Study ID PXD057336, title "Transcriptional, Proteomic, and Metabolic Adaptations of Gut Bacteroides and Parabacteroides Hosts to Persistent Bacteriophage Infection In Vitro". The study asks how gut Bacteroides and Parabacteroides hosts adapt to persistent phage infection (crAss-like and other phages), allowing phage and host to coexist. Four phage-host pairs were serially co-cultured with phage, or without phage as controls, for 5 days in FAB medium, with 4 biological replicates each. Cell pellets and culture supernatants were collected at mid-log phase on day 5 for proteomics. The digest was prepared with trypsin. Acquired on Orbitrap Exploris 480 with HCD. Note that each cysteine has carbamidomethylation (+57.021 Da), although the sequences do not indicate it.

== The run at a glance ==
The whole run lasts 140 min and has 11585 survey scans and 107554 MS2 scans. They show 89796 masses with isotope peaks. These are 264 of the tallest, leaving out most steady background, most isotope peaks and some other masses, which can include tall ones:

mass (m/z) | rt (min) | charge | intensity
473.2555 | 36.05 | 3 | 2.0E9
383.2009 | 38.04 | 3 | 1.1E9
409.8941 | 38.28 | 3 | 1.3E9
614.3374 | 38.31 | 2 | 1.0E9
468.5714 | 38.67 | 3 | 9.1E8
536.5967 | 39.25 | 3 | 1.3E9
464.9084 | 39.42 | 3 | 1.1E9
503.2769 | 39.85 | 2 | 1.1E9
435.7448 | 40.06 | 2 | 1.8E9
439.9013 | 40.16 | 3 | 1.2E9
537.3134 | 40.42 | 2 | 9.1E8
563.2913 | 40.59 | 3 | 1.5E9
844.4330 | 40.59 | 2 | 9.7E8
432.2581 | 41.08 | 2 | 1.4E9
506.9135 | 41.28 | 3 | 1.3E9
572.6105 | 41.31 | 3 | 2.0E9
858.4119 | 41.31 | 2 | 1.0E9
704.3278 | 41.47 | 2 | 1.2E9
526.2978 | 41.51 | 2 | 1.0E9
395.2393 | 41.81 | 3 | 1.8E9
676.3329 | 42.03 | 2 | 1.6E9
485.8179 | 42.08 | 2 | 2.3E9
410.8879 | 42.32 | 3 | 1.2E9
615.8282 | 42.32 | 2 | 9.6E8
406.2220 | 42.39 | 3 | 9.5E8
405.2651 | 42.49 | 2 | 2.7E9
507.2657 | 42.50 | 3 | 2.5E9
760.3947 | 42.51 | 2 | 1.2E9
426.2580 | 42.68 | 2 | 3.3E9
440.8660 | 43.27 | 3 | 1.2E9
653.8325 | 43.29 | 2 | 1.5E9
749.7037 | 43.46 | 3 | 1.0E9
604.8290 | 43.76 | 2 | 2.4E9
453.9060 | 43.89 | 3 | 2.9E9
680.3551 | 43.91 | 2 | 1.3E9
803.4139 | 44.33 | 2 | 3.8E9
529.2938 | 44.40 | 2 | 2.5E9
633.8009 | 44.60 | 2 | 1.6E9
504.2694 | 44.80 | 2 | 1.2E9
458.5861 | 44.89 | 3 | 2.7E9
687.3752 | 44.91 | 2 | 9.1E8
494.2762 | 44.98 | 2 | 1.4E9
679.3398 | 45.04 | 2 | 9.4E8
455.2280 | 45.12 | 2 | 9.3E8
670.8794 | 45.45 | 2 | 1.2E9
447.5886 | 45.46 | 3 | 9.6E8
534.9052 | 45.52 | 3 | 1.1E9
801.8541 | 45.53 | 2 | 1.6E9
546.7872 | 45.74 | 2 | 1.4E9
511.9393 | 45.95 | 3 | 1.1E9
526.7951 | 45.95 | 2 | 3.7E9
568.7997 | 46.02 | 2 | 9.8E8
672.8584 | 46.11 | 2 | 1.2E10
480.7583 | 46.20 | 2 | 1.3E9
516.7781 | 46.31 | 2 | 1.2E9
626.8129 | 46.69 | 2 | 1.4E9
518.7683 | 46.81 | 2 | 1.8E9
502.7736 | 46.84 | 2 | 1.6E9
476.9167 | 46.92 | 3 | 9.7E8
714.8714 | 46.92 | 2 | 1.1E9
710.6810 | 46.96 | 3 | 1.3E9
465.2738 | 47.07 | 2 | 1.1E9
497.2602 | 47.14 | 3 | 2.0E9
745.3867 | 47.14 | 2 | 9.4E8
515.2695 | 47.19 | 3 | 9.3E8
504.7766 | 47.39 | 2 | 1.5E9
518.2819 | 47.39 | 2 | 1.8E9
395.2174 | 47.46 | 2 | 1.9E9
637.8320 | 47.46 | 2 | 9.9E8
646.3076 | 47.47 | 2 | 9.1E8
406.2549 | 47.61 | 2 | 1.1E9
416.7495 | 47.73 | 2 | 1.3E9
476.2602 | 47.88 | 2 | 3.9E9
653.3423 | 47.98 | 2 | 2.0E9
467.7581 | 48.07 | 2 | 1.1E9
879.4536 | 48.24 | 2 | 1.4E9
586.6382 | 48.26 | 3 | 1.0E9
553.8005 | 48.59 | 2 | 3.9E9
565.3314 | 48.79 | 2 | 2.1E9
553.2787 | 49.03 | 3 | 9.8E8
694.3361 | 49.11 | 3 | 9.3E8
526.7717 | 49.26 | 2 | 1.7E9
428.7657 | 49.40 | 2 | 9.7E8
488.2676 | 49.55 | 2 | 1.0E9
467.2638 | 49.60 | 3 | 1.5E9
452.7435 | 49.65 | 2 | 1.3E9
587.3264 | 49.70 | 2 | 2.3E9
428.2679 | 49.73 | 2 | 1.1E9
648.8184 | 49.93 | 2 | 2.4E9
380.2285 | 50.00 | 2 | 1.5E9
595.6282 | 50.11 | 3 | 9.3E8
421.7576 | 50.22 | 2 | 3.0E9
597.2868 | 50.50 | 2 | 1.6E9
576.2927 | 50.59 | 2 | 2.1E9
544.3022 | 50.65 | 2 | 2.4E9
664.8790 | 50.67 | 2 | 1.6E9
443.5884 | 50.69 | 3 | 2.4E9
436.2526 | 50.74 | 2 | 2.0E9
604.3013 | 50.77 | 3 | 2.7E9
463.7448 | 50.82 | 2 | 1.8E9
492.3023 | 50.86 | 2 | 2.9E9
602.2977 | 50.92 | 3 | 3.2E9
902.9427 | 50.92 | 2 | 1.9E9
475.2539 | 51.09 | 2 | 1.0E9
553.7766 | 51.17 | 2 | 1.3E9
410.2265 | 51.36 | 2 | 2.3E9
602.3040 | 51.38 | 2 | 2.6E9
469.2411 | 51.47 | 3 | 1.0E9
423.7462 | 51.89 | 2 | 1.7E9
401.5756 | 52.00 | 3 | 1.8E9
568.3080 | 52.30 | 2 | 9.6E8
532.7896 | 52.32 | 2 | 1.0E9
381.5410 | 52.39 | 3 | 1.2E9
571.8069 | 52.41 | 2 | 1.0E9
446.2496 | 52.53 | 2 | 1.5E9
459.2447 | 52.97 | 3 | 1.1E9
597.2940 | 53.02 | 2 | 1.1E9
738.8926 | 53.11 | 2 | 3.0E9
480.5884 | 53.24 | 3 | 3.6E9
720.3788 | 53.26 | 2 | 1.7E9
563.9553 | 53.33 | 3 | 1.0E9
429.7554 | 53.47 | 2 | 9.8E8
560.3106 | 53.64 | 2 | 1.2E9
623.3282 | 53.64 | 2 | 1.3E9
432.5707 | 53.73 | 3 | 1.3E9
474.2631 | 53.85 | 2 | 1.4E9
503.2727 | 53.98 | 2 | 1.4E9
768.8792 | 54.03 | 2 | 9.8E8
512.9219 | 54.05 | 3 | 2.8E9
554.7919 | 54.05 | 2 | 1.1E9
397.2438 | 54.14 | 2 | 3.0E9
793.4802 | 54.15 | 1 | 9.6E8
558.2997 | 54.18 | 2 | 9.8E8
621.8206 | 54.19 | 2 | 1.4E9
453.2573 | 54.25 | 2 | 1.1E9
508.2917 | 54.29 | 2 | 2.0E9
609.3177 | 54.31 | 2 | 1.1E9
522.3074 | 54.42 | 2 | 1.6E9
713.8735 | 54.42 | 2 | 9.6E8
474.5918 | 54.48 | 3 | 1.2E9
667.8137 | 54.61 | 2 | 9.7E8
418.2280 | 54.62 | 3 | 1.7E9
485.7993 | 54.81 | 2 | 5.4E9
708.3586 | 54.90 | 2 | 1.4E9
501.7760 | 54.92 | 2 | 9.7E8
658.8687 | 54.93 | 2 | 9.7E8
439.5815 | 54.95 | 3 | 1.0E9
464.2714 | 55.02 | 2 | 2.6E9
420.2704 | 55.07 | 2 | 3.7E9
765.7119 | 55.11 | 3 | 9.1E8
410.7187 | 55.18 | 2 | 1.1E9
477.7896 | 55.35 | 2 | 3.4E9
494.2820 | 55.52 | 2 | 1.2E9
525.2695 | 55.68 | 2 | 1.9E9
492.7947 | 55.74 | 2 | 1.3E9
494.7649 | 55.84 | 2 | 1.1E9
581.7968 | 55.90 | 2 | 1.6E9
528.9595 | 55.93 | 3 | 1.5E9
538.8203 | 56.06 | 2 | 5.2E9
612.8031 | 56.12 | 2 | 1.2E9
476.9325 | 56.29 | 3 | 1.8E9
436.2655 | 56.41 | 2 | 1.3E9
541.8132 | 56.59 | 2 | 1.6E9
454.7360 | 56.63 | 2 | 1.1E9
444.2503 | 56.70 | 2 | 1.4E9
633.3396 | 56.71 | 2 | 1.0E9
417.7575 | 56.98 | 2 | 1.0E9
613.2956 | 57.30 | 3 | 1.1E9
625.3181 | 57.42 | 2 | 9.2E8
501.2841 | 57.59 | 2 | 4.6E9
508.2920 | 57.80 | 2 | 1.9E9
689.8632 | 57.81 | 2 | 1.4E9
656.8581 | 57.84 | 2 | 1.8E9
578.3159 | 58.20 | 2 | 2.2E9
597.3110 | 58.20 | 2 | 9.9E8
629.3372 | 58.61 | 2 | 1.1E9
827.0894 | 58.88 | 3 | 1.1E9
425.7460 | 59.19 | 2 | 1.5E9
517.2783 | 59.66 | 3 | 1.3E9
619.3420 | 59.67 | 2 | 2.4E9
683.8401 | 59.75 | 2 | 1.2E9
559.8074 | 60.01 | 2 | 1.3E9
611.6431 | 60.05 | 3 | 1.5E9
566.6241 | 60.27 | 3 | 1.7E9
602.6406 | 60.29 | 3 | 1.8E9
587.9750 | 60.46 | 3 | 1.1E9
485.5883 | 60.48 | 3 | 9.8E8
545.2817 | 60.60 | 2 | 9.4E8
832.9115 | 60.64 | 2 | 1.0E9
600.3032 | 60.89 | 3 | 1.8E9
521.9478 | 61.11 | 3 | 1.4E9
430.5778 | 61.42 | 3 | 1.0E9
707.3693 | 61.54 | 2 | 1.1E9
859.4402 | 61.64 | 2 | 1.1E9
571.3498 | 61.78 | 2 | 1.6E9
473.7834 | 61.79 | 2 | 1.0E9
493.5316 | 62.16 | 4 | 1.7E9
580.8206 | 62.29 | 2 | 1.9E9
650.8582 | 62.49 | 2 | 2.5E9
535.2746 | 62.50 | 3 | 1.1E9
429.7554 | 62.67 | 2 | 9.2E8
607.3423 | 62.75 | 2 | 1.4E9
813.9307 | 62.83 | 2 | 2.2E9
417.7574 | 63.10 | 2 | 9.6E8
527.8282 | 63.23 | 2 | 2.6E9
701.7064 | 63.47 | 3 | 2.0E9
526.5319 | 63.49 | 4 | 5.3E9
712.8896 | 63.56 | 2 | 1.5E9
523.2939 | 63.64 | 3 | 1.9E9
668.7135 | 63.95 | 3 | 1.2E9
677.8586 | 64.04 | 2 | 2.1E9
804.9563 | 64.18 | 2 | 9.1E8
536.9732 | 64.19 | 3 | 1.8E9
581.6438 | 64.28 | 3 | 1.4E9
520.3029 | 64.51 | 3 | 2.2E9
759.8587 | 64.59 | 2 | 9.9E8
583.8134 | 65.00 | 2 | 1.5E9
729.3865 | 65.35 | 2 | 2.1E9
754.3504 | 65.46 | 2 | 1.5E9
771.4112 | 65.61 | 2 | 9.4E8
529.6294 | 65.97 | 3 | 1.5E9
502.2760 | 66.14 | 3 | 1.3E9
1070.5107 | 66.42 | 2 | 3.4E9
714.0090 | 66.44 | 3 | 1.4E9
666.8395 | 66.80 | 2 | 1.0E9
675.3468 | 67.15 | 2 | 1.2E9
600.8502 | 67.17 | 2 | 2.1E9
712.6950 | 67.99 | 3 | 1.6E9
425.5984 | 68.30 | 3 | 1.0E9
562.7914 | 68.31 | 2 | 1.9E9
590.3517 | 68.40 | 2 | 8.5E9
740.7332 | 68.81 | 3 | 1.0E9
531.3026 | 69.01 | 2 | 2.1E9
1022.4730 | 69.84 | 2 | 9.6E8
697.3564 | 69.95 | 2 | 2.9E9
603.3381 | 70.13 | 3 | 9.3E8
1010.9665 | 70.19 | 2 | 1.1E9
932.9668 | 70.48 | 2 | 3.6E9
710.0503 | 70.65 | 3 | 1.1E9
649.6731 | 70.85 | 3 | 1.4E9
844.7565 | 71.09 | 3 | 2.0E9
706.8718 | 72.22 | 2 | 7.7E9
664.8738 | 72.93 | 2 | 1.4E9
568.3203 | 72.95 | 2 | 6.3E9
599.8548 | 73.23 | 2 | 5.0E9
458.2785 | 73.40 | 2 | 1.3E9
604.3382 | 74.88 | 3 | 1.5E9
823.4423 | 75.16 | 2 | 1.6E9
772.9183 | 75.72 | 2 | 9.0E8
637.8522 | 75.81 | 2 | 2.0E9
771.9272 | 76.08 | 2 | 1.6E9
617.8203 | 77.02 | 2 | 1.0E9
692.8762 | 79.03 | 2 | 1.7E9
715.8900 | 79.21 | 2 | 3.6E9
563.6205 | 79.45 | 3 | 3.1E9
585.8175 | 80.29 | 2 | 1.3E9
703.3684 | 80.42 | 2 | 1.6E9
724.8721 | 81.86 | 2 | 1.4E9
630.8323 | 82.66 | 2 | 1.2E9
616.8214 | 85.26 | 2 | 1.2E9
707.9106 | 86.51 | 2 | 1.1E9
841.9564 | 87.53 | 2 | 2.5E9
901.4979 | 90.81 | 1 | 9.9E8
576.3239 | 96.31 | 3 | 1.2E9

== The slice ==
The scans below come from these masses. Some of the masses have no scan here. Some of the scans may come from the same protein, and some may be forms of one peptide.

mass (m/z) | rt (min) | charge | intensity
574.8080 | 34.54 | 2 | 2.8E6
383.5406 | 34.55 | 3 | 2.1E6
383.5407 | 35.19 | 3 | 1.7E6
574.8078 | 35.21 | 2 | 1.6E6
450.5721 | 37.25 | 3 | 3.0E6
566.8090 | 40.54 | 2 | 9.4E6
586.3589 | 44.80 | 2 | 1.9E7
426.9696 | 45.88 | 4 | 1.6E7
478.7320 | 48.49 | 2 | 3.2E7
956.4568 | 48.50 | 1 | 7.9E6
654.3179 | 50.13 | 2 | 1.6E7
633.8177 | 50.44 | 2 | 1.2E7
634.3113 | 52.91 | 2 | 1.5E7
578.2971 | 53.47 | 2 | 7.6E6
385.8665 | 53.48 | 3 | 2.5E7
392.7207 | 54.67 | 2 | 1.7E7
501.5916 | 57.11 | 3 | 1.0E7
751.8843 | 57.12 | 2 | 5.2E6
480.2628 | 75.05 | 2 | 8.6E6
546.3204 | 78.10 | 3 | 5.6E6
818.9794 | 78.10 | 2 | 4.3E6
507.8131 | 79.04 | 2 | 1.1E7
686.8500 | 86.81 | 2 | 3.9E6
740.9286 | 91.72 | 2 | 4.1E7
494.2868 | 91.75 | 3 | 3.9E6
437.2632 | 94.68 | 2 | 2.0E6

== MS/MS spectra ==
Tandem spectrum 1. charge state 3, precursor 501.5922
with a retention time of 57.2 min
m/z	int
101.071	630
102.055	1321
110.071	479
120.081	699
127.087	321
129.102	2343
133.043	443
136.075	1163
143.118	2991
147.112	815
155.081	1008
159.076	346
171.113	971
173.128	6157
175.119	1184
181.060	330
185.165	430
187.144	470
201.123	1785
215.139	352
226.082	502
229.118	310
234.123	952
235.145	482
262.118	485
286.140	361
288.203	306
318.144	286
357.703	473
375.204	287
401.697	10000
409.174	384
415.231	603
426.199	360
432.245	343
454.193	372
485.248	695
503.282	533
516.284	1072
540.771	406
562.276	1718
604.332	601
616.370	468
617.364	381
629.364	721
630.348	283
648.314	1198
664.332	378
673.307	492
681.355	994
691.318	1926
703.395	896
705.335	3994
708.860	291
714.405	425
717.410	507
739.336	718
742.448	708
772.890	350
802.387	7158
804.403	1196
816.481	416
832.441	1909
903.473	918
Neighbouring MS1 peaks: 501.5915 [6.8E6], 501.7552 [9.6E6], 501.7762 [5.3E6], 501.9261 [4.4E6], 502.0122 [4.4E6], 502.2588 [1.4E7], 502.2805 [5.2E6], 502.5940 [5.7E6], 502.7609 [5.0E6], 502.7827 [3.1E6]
Annotated peaks: y1 175.119; y2 288.203; y4 562.276; y5 691.318; y6 804.403; y7 903.473; y8^2 516.284; y10^2 630.348; y5-H2O 673.307; b2-H2O 226.082; b4-H2O 454.193; b6-H2O 681.355; a1 102.055; imm C(cam) 133.043
Leading candidate: ENDIKVIECNLR (0.99)
Probable co-eluting peptide: TVPGYFYR (2+), giving b2 201.123; y3 485.248; y4 648.314; y5 705.335; y6 802.387

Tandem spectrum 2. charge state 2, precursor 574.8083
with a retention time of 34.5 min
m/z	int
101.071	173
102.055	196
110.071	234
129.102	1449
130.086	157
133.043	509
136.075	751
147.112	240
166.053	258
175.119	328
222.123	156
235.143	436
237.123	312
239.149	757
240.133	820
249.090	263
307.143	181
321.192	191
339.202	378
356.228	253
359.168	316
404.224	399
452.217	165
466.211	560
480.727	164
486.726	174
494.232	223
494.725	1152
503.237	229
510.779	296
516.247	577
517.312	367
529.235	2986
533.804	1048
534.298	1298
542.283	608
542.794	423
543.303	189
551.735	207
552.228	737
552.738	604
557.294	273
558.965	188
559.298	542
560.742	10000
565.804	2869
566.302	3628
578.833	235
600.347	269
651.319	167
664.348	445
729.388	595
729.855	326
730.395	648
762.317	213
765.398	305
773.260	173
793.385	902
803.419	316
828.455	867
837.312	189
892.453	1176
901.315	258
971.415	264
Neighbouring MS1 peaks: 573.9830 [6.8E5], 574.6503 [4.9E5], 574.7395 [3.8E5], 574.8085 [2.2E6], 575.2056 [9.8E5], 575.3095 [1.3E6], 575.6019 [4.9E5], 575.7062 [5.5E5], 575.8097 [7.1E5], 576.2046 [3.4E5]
Annotated peaks: y1 175.119; y4 404.224; y5 517.312; y6 664.348; y7 793.385; y8 892.453; y9^2 510.779; b3 356.228; y6-CH4SO 600.347; y7-CH4SO 729.388; y8-CH4SO 828.455; b2-H2O 239.149; b2-NH3 240.133; b3-NH3 339.202; a1 101.071; p-H2O^2 565.804; p-NH3^2 566.302; imm E 102.055
Leading candidate: QKVEM(+15.99)LSAAR (0.99)

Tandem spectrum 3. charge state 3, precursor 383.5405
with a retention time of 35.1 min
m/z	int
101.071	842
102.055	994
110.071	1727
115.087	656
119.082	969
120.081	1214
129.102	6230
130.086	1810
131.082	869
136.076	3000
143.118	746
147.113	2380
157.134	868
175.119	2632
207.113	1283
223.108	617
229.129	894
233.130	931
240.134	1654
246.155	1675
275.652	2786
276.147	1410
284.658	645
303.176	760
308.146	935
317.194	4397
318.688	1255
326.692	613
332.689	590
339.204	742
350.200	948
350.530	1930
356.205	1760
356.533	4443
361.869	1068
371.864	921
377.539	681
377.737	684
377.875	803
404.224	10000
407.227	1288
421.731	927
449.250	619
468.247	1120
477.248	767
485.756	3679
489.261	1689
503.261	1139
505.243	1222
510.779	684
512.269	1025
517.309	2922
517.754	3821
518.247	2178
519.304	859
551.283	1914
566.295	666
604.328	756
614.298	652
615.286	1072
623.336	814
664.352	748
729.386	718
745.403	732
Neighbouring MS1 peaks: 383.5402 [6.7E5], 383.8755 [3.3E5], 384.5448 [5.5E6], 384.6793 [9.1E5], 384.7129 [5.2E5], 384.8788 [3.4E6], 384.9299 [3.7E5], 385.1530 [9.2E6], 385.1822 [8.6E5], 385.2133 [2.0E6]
Same neutral mass as scan 2, at another charge. Shared peaks include scan 2's y1, y4, y5, y6 and y9^2.
Annotated peaks: y1 175.119; y2 246.155; y3 317.194; y4 404.224; y5 517.309; y6 664.352; y9^2 510.779; b6 745.403; y2-NH3 229.129; y7-CH4SO 729.386; b2-NH3 240.134; b2-H2O^2 120.081; b3-NH3 339.204; b4-NH3 468.247; b5-H2O 614.298; b5-NH3 615.286; b5-NH3^2 308.146; a1 101.071; p-H2O^3 377.539; imm E 102.055; p-H2O^3 isotope 377.875
Leading candidate: QKVEM(+15.99)LSAAR (0.99)

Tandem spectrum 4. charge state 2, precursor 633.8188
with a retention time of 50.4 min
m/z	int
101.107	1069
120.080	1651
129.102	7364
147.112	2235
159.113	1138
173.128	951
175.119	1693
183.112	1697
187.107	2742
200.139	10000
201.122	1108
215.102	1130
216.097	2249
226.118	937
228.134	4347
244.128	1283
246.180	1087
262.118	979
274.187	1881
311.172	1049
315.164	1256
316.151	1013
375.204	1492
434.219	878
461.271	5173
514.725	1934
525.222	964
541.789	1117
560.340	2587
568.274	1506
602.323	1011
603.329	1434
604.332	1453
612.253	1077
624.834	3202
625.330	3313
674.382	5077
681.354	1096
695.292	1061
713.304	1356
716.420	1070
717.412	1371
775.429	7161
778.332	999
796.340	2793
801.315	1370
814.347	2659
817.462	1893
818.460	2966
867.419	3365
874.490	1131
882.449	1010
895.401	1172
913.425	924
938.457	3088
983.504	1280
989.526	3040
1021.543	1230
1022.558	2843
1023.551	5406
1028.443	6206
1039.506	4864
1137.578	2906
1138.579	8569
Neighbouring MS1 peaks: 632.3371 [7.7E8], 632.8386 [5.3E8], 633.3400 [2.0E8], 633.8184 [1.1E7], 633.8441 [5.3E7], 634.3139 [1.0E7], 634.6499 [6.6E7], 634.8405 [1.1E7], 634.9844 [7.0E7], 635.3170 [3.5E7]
Annotated peaks: y1 147.112; y5 568.274; y6 681.354; y8 867.419; y8^2 434.219; y9 938.457; y10 1039.506; b2 228.134; y1-H2O 129.102; b3-H2O 311.172; a2 200.139; LSN internal 315.164; imm K 101.107
Leading candidate: NLTAGELSNGYK (0.99)
Probable co-eluting peptide: NLCHSTTVDVTNVSQVK (3+), giving y2 246.180; y4 461.271; b4 525.222; y5 560.340; b5 612.253; y6 674.382; b6 713.304; y7 775.429; b7 814.347; b8 913.425; y9 989.526; b9 1028.443

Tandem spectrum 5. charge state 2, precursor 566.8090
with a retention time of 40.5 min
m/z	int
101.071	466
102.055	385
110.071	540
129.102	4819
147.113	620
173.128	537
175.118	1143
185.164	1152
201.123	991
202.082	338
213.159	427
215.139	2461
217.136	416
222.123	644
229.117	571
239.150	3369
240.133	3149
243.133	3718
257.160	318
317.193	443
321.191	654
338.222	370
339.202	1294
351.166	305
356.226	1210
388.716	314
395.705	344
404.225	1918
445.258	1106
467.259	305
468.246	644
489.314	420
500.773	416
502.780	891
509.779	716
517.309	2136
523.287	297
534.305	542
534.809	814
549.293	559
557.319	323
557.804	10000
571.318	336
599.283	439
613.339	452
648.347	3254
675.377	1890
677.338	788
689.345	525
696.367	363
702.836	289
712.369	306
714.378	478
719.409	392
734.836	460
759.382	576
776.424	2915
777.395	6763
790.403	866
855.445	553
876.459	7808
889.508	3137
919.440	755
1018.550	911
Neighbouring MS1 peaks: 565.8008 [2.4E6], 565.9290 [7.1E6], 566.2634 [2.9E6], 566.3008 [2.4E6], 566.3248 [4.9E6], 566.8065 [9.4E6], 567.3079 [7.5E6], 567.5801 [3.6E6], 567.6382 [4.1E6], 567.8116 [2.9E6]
Relative to scan 3, this peptide measures about 16.00 Da lighter. Shared peaks include scan 3's y1, y3, y4 and y5. Shifted by that mass, divided by the ion's charge: scan 3's y6 to 648.347, y9^2 to 502.780.
Annotated peaks: y1 175.118; y3 317.193; y4 404.225; y5 517.309; y6 648.347; y7 777.395; y8 876.459; y9^2 502.780; b2 257.160; b3 356.226; y7-H2O 759.382; b2-H2O 239.150; b2-NH3 240.133; b3-H2O 338.222; b3-NH3 339.202; b4-H2O 467.259; b4-NH3 468.246; b5-NH3 599.283; b6-NH3 712.369; a1 101.071; p-H2O^2 557.804; LS-CO internal 173.128; LS internal 201.123; VE internal 229.117; imm E 102.055
Leading candidate: QKVEMLSAAR (0.99)

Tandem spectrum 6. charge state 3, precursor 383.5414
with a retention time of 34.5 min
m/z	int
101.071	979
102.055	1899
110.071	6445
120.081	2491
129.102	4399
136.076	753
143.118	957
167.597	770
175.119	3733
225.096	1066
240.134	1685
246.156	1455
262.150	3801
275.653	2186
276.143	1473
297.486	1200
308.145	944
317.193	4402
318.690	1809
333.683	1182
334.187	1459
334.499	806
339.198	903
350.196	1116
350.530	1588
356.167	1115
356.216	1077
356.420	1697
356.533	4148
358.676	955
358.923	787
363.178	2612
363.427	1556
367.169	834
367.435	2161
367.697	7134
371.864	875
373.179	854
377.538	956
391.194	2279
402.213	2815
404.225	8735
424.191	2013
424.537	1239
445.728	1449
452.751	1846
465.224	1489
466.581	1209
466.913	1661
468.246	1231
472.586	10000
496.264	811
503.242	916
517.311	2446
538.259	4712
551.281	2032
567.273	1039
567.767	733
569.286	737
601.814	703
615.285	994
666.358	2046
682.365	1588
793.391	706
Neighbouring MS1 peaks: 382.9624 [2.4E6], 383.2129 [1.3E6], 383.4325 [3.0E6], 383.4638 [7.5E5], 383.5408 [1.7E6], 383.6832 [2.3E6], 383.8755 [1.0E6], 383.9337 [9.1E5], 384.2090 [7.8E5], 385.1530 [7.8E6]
The same neutral mass as scan 2, in a different charge state and at about the same time. Recurring here: scan 2's y1, y4, y5 and y7.
Annotated peaks: y1 175.119; y2 246.156; y3 317.193; y4 404.225; y5 517.311; y7 793.391; b2-NH3 240.134; b2-H2O^2 120.081; b4-NH3 468.246; b5-NH3 615.285; b5-NH3^2 308.145; a1 101.071; p-H2O^3 377.538; imm E 102.055
Leading candidate: QKVEM(+15.99)LSAAR (0.99)

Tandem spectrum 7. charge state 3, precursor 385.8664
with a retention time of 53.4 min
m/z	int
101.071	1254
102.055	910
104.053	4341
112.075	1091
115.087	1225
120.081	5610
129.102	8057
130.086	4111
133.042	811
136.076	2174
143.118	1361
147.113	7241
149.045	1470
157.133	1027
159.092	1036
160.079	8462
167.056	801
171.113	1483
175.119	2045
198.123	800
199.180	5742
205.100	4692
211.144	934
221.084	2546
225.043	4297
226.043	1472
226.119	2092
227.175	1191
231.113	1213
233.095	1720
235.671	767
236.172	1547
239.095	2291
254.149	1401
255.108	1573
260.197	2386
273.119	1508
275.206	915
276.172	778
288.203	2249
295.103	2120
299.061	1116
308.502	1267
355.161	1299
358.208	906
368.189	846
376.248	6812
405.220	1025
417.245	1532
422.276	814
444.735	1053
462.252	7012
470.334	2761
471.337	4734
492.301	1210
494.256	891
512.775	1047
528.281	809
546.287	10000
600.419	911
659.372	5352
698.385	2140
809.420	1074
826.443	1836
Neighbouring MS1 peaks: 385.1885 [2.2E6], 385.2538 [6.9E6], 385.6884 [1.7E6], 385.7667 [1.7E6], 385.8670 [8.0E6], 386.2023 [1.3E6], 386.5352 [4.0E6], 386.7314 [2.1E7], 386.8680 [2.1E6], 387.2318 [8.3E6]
Annotated peaks: y1 147.113; y2 275.206; y3 422.276; y5 698.385; y6 826.443; y7^2 462.252; y7^3 308.502; y8^2 512.775; b2 233.095; y1-H2O 129.102; y1-NH3 130.086; y6-NH3 809.420; a2 205.100; PQE internal 355.161; imm Q 101.071; imm E 102.055; imm M 104.053; imm F 120.081
Leading candidate: MTPQEFFKK (0.99)

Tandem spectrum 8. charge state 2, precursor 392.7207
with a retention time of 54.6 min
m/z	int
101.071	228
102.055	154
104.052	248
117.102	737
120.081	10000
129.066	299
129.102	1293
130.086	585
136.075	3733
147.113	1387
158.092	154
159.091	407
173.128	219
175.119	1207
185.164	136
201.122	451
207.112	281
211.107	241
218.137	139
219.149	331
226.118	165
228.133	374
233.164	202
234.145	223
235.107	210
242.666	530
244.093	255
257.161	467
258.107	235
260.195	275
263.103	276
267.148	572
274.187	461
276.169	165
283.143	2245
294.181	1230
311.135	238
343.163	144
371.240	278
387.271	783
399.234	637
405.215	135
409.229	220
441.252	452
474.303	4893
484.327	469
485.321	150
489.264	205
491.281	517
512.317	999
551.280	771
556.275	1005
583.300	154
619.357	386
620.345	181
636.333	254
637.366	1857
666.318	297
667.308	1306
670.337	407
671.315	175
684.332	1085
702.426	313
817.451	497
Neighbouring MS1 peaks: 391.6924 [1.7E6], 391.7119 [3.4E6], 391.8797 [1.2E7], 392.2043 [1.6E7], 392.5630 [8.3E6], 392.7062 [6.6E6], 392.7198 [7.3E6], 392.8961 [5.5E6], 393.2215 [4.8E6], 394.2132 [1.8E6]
Annotated peaks: none
Leading candidate: not identified

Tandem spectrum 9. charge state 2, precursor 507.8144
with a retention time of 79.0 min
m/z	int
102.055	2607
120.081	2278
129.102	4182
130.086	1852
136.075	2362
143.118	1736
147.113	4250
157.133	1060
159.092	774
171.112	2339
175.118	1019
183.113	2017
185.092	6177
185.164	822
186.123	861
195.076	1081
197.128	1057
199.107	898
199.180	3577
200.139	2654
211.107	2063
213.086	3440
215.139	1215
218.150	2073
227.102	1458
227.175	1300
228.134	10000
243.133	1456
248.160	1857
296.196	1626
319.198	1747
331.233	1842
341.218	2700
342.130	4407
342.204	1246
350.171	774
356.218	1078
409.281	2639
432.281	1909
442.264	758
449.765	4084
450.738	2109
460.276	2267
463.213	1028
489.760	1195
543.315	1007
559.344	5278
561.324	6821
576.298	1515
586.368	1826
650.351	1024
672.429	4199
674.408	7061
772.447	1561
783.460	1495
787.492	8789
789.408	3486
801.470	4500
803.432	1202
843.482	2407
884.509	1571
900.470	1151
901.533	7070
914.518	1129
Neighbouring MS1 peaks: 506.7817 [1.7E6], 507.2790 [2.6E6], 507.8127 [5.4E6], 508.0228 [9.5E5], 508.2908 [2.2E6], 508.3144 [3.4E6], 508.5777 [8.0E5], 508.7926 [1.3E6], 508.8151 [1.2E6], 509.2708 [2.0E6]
Annotated peaks: y1 147.113; y2 248.160; y3 319.198; y4 432.281; y5 561.324; y6 674.408; y7 787.492; y8 901.533; b2 228.134; b3 341.218; y1-H2O 129.102; y1-NH3 130.086; y5-H2O 543.315; y8-NH3 884.509; y8-H2O^2 442.264; b2-NH3 211.107; a2 200.139; LIE internal 356.218; imm E 102.055
Leading candidate: INLIELATK (0.99)

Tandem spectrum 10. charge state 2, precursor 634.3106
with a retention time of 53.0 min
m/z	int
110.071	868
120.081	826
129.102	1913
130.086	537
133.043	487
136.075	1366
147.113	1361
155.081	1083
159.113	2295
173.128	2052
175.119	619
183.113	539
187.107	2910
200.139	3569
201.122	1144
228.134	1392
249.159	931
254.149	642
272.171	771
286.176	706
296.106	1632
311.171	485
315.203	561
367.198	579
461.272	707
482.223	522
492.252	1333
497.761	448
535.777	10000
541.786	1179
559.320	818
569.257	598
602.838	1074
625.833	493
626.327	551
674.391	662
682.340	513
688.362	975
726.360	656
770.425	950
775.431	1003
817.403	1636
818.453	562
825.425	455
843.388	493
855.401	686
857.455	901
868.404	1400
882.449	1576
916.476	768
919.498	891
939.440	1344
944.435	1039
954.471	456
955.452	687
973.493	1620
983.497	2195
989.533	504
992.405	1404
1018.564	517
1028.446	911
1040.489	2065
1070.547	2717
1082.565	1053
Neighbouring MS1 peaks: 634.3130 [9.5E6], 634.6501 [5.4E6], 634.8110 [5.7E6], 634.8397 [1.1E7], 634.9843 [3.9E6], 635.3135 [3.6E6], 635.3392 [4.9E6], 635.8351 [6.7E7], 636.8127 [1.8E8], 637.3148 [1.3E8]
Relative to scan 4, the neutral mass is about 0.98 Da heavier. Recurring here: scan 4's b2 and y1. Moved by the same mass: that scan's y5 to 569.257, y6 to 682.340, y8 to 868.404, y9 to 939.440, y10 to 1040.489.
Annotated peaks: y1 147.113; y3 367.198; y4 482.223; y5 569.257; y6 682.340; y8 868.404; y9 939.440; y10 1040.489; b2 228.134; y1-H2O 129.102; y1-NH3 130.086; b3-H2O 311.171; a2 200.139; LTA internal 286.176; imm Y 136.075
Leading candidate: NLTAGELSN(+0.98)GYK (0.98)

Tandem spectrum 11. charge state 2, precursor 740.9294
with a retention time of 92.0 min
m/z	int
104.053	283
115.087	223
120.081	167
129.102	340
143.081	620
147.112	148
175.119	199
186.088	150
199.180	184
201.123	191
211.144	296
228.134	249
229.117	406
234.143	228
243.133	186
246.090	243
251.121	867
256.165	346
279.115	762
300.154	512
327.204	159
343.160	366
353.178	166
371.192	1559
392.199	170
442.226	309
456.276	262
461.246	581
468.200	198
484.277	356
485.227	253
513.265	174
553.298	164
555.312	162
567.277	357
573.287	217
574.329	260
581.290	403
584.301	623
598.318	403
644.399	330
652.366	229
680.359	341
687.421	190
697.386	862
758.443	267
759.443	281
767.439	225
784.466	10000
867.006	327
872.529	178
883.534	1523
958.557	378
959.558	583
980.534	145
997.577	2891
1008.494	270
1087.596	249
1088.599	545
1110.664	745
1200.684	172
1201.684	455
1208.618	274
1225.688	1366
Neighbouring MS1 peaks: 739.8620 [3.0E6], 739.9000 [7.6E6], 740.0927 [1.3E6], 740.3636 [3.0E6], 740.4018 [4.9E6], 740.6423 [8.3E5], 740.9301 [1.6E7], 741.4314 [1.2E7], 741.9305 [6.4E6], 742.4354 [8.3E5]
Annotated peaks: y1 175.119; y4 461.246; y5 574.329; y7 784.466; y8 883.534; y9 997.577; y10 1110.664; y11 1225.688; b2 143.081; b3 256.165; b4 371.192; b5 484.277; b6 598.318; b7 697.386; y7-NH3 767.439; b4-H2O 353.178; b6-NH3 581.290; b7-NH3 680.359; a2 115.087; NA internal 186.088; ID-CO internal 201.123; PL internal 211.144; LN internal 228.134; ID internal 229.117; AID internal 300.154; LNV internal 327.204; DLN internal 343.160; DLNV internal 442.226
Leading candidate: AAIDLNVPLITNAR (0.99)
Probable co-eluting peptide: MFLESINPSLISK (2+), giving y1 147.112; y2 234.143; b2 279.115; b3 392.199; y6 644.399; y7 758.443; y9 958.557; y10 1087.596; y11 1200.684

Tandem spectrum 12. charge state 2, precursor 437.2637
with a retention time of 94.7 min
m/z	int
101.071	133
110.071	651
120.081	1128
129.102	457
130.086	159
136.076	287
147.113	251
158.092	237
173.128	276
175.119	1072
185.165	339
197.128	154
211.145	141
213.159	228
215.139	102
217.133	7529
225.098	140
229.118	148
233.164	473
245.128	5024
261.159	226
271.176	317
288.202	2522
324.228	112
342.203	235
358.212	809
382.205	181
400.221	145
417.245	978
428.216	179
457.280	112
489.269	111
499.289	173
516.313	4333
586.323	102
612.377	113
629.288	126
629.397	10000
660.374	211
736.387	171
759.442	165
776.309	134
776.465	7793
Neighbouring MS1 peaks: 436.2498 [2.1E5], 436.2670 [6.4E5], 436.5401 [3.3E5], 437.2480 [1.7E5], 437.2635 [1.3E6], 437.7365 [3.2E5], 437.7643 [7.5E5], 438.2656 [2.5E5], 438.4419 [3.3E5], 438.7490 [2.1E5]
Annotated peaks: y1 175.119; y2 288.202; y3 417.245; y4 516.313; y5 629.397; b2 245.128; b3 358.212; b4 457.280; b5 586.323; y1-NH3 158.092; y2-NH3 271.176; y3-NH3 400.221; y4-NH3 499.289; LV-CO internal 185.165; LV internal 213.159; VE internal 229.118; LVE internal 342.203
Leading candidate: LMLVELR (0.90)

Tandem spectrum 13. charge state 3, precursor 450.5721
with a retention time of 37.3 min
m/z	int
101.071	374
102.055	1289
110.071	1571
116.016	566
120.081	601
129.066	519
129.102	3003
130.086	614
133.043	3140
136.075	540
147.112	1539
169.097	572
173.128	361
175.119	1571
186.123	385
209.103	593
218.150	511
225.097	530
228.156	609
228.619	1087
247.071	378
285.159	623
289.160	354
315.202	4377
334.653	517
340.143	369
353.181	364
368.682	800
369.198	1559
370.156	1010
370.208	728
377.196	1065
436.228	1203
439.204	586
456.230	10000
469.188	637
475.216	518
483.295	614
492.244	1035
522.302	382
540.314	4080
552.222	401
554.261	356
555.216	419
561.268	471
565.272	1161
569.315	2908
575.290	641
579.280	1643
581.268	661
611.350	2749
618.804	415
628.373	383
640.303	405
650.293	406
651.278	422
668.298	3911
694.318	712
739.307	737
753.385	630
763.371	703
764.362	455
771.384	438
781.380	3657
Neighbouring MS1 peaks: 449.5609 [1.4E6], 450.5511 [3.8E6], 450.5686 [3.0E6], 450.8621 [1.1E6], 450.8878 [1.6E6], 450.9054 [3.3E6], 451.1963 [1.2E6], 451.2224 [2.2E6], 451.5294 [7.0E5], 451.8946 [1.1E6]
Annotated peaks: y1 175.119; y3 369.198; y4 456.230; y4^2 228.619; y5 569.315; y5^2 285.159; y10^2 575.290; y11^2 618.804; b5 554.261; b6 668.298; b6^2 334.653; b7 781.380; y4-NH3 439.204; b6-H2O 650.293; b6-NH3 651.278; b7-H2O 763.371; b7-NH3 764.362; a2 173.128; a6 640.303; a7 753.385; SH internal 225.097; imm E 102.055; imm H 110.071
Leading candidate: ISHSENLLSGHR (0.90)
Probable co-eluting peptide: HAMETSEEFNR (3+), giving b2 209.103; y2 289.160; b3 340.143; y3 436.228; b4 469.188; y4 565.272; y5 694.318

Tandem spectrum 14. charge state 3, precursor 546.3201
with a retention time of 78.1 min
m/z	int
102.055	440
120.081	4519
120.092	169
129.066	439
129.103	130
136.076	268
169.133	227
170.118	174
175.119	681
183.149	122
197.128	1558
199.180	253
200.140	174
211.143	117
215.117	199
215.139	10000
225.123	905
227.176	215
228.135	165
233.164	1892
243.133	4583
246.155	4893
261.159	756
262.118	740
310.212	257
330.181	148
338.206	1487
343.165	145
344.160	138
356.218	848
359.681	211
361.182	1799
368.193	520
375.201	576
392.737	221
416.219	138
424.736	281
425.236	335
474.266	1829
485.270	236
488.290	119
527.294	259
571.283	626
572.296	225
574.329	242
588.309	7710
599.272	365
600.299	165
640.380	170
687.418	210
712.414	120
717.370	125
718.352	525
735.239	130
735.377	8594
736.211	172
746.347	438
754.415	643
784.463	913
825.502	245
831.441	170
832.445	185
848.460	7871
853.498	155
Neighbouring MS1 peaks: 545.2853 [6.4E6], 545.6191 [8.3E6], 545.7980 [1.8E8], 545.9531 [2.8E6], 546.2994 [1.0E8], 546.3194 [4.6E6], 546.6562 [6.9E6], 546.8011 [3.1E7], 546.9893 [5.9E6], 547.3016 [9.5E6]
Against scan 11, the neutral mass is about 156.09 Da heavier. The peaks in common include scan 11's y1, y5 and y7. Moved by the same mass: that scan's b4 to 527.294 (b5 here), b5 to 640.380 (b6 here), b6 to 754.415 (b7 here), b7 to 853.498 (b8 here).
Annotated peaks: y1 175.119; y2 246.155; y5 574.329; y6 687.418; y7 784.463; y7^2 392.737; b5 527.294; b6 640.380; b7 754.415; b8 853.498
Leading candidate: RAAIDLNVPLITNAR (0.90)
Probable co-eluting peptide: EILFNIDAR (2+), giving b2 243.133; b3 356.218; y3 361.182; y4 474.266; y5 588.309; y6 735.377; y7 848.460

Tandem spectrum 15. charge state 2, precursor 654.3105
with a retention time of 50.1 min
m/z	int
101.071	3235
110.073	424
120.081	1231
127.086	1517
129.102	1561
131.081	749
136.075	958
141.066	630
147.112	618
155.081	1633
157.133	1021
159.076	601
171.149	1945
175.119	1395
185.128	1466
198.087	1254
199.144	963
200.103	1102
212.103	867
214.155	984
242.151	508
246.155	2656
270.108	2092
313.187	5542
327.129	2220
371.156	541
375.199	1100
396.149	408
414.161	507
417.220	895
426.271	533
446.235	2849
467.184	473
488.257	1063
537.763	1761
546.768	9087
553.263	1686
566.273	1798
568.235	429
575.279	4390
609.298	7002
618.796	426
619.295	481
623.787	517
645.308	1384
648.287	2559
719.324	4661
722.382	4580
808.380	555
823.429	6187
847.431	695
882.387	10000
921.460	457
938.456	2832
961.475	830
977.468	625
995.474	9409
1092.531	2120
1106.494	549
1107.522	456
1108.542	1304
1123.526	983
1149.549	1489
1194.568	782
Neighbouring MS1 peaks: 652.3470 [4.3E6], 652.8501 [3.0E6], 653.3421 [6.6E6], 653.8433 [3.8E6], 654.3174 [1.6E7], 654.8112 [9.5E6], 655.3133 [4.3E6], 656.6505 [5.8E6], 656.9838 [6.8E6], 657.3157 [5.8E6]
Annotated peaks: y1 175.119; y2 246.155; y3 375.199; y4 446.235; y5 609.298; y6 722.382; y7 823.429; y8 938.456; y9 995.474; y10 1092.531; y10^2 546.768; y11 1149.549; y11^2 575.279; y12^2 618.796; b2 159.076; y9-H2O 977.468; y10-H2O^2 537.763; y11-H2O^2 566.273; b2-H2O 141.066; b3-H2O 198.087; b6-H2O 467.184; b7-H2O 568.235; a2 131.081; p-H2O^2 645.308; GP-CO internal 127.086; GP internal 155.081; GPG internal 212.103; PGD internal 270.108; GPGD internal 327.129; PGDT internal 371.156; imm Y 136.075; y12^2 isotope 619.295
Leading candidate: ASGPGDTLYAEAR (0.90)
Probable co-eluting peptide: IAQIYACAGANR (2+), giving b2 185.128; b3 313.187; y4 417.220; b4 426.271; y5 488.257; y6 648.287; y7 719.324; y8 882.387; y10 1123.526; y11 1194.568

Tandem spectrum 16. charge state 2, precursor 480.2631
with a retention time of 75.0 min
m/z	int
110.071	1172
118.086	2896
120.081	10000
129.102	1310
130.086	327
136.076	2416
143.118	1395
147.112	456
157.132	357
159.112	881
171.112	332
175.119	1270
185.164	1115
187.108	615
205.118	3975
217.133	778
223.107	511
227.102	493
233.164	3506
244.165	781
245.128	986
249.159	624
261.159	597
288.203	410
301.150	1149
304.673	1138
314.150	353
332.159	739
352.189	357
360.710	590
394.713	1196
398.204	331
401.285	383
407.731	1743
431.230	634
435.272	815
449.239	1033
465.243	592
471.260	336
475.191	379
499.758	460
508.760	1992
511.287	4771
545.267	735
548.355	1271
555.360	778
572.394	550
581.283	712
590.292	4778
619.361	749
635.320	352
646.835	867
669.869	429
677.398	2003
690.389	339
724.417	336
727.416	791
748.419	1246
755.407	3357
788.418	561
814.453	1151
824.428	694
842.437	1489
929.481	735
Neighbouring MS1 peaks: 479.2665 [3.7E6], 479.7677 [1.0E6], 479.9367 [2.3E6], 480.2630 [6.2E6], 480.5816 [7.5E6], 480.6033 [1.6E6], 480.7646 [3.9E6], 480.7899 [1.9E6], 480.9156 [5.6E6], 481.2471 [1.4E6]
Annotated peaks: y1 118.086; y2 205.118; y3 352.189; y4 449.239; b3 301.150; b4 398.204; b5 511.287; b6^2 304.673; b7 755.407; b8 842.437; y2-H2O 187.108; y4-H2O 431.230; b8-H2O 824.428; a7 727.416; p-H2O^2 471.260; PF-CO internal 217.133; PF internal 245.128; PFS-H2O internal 314.150; PFS internal 332.159; imm F 120.081
Leading candidate: KGDPLPFSV (0.99)
Probable co-eluting peptide: FLYSDHEIFLR (3+), giving y1 175.119; b2 261.159; y2 288.203; y3 435.272; y4 548.355; y5 677.398; y6 814.453; y7 929.481

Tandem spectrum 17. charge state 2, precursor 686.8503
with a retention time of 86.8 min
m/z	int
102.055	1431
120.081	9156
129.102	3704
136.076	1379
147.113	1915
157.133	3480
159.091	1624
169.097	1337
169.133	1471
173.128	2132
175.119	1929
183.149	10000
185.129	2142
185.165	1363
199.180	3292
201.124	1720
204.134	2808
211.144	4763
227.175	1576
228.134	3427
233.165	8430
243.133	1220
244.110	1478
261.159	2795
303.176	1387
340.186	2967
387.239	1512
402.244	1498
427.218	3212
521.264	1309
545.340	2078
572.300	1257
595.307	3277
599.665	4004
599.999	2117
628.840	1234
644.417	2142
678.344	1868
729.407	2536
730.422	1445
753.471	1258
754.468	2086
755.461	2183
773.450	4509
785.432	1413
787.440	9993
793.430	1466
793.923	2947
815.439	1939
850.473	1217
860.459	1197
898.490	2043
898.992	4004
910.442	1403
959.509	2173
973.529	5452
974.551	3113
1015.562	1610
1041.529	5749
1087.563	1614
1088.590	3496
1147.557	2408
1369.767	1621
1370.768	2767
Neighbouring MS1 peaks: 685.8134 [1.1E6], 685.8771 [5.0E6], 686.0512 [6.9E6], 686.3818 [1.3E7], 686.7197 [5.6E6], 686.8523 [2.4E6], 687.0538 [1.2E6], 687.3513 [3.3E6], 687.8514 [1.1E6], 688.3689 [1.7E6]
Annotated peaks: none
Leading candidate: none found

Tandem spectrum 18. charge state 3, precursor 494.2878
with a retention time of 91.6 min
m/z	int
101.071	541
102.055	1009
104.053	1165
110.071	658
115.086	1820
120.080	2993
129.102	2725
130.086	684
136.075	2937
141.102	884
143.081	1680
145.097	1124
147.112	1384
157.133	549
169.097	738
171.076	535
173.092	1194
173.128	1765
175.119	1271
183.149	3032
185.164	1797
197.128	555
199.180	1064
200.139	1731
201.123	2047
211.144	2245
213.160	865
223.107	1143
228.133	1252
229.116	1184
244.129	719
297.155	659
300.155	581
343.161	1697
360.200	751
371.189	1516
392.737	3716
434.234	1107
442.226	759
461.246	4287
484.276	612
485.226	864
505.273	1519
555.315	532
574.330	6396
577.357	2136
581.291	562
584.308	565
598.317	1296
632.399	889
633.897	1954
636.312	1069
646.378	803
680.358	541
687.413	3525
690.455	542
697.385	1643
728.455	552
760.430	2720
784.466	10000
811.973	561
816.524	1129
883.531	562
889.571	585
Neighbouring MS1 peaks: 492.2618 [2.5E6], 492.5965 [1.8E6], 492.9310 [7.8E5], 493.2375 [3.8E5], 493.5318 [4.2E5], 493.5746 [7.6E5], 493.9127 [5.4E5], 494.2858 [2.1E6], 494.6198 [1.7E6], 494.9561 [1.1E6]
Same neutral mass as scan 11, in a different charge state and at about the same time. Shared peaks include scan 11's b5, b6, b7, y1, y4, y5, y7 and y8.
Annotated peaks: y1 175.119; y3 360.200; y4 461.246; y5 574.330; y6 687.413; y7 784.466; y7^2 392.737; y8 883.531; b2 143.081; b4 371.189; b5 484.276; b6 598.317; b7 697.385; b6-NH3 581.291; b7-NH3 680.358; a2 115.086; PL-CO internal 183.149; VP internal 197.128; LN-CO internal 200.139; ID-CO internal 201.123; PL internal 211.144; LN internal 228.133; ID internal 229.116; AID internal 300.155; DLN internal 343.161; DLNV internal 442.226
Leading candidate: AAIDLNVPLITNAR (0.99)

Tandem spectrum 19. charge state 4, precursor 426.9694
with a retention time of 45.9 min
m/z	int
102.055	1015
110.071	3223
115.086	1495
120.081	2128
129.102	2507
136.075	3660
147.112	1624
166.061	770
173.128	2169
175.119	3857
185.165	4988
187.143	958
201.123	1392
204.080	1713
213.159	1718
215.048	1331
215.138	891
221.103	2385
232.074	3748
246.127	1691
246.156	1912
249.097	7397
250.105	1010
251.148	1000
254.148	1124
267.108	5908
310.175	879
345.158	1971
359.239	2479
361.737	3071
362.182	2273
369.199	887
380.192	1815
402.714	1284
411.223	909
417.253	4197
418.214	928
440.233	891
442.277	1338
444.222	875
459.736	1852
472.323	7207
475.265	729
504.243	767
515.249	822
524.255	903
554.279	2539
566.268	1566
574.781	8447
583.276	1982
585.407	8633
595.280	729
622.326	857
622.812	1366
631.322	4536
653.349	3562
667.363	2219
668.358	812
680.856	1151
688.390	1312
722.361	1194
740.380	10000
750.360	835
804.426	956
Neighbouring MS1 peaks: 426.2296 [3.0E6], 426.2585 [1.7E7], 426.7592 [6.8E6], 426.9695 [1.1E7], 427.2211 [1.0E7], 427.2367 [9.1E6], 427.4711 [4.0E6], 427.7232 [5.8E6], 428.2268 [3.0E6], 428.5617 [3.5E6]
Annotated peaks: y1 175.119; y3 369.199; y4 440.233; y5 554.279; y6 667.363; y7 804.426; y7^2 402.714; y8^2 459.736; y9^2 524.255; y10^2 574.781; y11^2 631.322; y12^2 680.856; b2 232.074; b3 345.158; b4 444.222; y9-H2O^2 515.249; y10-NH3^2 566.268; y11-NH3^2 622.812; a2 204.080; imm E 102.055; imm H 110.071
Leading candidate: ACLVITENHLNAGHR (0.99)
Probable co-eluting peptide: EHILLAR (2+), giving y2 246.156; b2 267.108; y3 359.239; b3 380.192; y4 472.323; y5 585.407

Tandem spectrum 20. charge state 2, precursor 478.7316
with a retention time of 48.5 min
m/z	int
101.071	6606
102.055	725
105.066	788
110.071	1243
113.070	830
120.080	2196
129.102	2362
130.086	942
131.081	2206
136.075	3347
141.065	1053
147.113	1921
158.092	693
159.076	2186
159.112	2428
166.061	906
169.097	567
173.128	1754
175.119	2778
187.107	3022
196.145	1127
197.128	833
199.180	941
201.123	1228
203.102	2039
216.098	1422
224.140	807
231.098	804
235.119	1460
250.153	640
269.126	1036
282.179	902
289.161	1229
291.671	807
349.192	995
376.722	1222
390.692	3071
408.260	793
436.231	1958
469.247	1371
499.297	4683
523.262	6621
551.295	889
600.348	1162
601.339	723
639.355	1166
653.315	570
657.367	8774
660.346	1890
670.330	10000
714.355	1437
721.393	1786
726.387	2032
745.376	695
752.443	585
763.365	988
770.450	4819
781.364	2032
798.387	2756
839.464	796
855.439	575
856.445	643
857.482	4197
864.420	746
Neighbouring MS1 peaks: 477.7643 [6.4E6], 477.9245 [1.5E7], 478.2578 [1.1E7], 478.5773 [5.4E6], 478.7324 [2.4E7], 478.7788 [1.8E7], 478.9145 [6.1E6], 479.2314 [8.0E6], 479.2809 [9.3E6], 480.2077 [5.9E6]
Annotated peaks: y1 175.119; y2 289.161; y3 436.231; y4 523.262; y5 670.330; y6 798.387; b2 159.076; y1-NH3 158.092; y6-NH3 781.364; y6-H2O^2 390.692; b2-H2O 141.065; b3-H2O 269.126; a2 131.081; imm Q 101.071; imm F 120.080
Leading candidate: ASQFSFNR (0.99)
Probable co-eluting peptide: VSLGTPQVR (2+), giving b2 187.107; y4 499.297; y5 600.348; y6 657.367; y7 770.450; y8 857.482

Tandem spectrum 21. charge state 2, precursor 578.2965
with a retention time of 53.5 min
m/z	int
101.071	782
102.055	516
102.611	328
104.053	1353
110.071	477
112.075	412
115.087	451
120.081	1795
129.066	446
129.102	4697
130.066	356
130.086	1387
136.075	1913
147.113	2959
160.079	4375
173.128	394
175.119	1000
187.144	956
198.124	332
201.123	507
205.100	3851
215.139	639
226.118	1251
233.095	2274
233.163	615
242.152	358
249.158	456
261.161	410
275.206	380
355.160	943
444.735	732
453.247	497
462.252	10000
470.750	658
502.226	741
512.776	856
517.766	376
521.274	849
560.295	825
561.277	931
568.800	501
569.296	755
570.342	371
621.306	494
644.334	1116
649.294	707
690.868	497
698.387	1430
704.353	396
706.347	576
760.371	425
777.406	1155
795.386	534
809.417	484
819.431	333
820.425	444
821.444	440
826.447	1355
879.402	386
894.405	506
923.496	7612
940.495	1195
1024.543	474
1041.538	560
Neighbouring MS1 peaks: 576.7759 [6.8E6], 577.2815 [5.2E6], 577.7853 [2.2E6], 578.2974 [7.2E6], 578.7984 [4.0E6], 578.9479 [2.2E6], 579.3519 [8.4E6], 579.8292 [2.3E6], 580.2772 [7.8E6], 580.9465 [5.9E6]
Same neutral mass as scan 7, at another charge and at about the same time. Recurring here: that scan's b2, y1, y2, y5, y6, y7^2 and y8^2.
Annotated peaks: y1 147.113; y2 275.206; y5 698.387; y6 826.447; y7 923.496; y7^2 462.252; y8 1024.543; y8^2 512.776; b2 233.095; y1-H2O 129.102; y1-NH3 130.086; y6-NH3 809.417; y7-H2O^2 453.247; a2 205.100; p-H2O^2 569.296; PQ-CO internal 198.124; PQ internal 226.118; PQE internal 355.160; PQEF internal 502.226; PQEFF internal 649.294; imm Q 101.071; imm E 102.055; imm M 104.053; imm F 120.081
Leading candidate: MTPQEFFKK (0.99)

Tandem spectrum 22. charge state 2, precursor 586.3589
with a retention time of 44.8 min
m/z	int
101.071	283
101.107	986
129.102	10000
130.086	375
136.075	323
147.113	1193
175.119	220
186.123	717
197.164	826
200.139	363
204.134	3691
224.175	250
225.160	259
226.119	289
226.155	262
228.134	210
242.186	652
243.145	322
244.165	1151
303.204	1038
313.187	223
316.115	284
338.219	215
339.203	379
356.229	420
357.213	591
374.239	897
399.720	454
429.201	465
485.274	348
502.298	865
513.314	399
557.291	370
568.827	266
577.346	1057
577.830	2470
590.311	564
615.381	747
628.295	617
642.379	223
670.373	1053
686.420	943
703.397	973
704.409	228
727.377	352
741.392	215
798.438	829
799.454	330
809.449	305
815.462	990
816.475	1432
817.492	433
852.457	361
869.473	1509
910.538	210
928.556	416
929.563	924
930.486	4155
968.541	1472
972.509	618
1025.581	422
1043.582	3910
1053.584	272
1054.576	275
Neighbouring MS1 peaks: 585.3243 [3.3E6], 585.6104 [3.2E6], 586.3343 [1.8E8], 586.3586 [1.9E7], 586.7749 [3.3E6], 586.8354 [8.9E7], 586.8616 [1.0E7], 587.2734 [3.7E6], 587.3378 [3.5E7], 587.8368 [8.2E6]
Annotated peaks: y1 147.113; y2 244.165; y6 590.311; y7 703.397; y8 816.475; y9 929.563; b2 243.145; b3 356.229; b9 928.556; y1-H2O 129.102; y1-NH3 130.086; y2-H2O 226.155; y5-H2O 485.274; y8-NH3 799.454; b2-NH3 226.119; b3-H2O 338.219; b3-NH3 339.203; b9-H2O 910.538; a1 101.107; p-H2O^2 577.346
Leading candidate: KNILLSTGTPK (0.90)
Probable co-eluting peptide: KLDEAIQAVGK (2+), giving y2 204.134; b2 242.186; y3 303.204; b3 357.213; y4 374.239; y5 502.298; b5 557.291; y6 615.381; b6 670.373; y7 686.420; b7 798.438; y8 815.462; b8 869.473; y9 930.486; b9 968.541

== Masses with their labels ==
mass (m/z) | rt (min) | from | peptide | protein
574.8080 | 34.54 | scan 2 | QKVEM(+15.99)LSAAR | carB
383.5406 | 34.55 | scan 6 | QKVEM(+15.99)LSAAR | carB
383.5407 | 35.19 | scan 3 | QKVEM(+15.99)LSAAR | carB
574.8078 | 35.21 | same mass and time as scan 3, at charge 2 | QKVEM(+15.99)LSAAR | carB
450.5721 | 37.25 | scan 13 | ISHSENLLSGHR | Uncharacterized protein (A0A6N2WVV2)
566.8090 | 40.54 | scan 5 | QKVEMLSAAR | carB
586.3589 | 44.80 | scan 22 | KNILLSTGTPK | carB
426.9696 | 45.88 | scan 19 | ACLVITENHLNAGHR | Hotdog fold thioesterase (A0AAQ0LTY2)
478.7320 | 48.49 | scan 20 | ASQFSFNR | carB
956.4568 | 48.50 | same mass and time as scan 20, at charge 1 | ASQFSFNR | carB
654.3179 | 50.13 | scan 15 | ASGPGDTLYAEAR | Hotdog fold thioesterase (A0AAQ0LTY2)
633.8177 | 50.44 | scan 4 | NLTAGELSNGYK | carB
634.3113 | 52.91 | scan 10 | NLTAGELSN(+0.98)GYK | carB
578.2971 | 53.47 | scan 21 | MTPQEFFKK | Hotdog fold thioesterase (A0AAQ0LTY2)
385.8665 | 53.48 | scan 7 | MTPQEFFKK | Hotdog fold thioesterase (A0AAQ0LTY2)
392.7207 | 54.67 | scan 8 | unlabelled | -
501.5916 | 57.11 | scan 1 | ENDIKVIECNLR | carB
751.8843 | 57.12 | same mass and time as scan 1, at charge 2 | ENDIKVIECNLR | carB
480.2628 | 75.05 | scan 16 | KGDPLPFSV | Hotdog fold thioesterase (A0AAQ0LTY2)
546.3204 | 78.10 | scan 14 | RAAIDLNVPLITNAR | carB
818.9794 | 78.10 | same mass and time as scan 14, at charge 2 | RAAIDLNVPLITNAR | carB
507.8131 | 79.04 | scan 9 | INLIELATK | carB
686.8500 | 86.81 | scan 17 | unlabelled | -
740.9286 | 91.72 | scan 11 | AAIDLNVPLITNAR | carB
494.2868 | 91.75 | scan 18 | AAIDLNVPLITNAR | carB
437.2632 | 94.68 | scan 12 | LMLVELR | Uncharacterized protein (A0A6N2WVV2)

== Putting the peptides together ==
- Scans 1, 2, 3, 4, 5, 6, 9, 10, 11, 14, 18, 20 and 22: 8 peptides of Carbamoyl-phosphate synthase (Glutamine-hydrolyzing) large subunit (carB, A0AAQ0LPE1, Bacteroides intestinalis). These scans cover residues 837-848, 862-870, 894-901, 944-964, 1023-1034 and 1037-1051 of its 1077 residues.
- Scans 7, 15, 16, 19 and 21: 4 peptides of Hotdog fold thioesterase (DWX27_01805, A0AAQ0LTY2, Bacteroides intestinalis). These scans cover residues 1-9, 30-44, 81-93 and 126-134 of its 134 residues.
- Scans 12 and 13: 2 peptides of Uncharacterized protein (BILFYP9_03877, A0A6N2WVV2, Bacteroides intestinalis). These scans cover residues 82-88 and 106-117 of its 262 residues.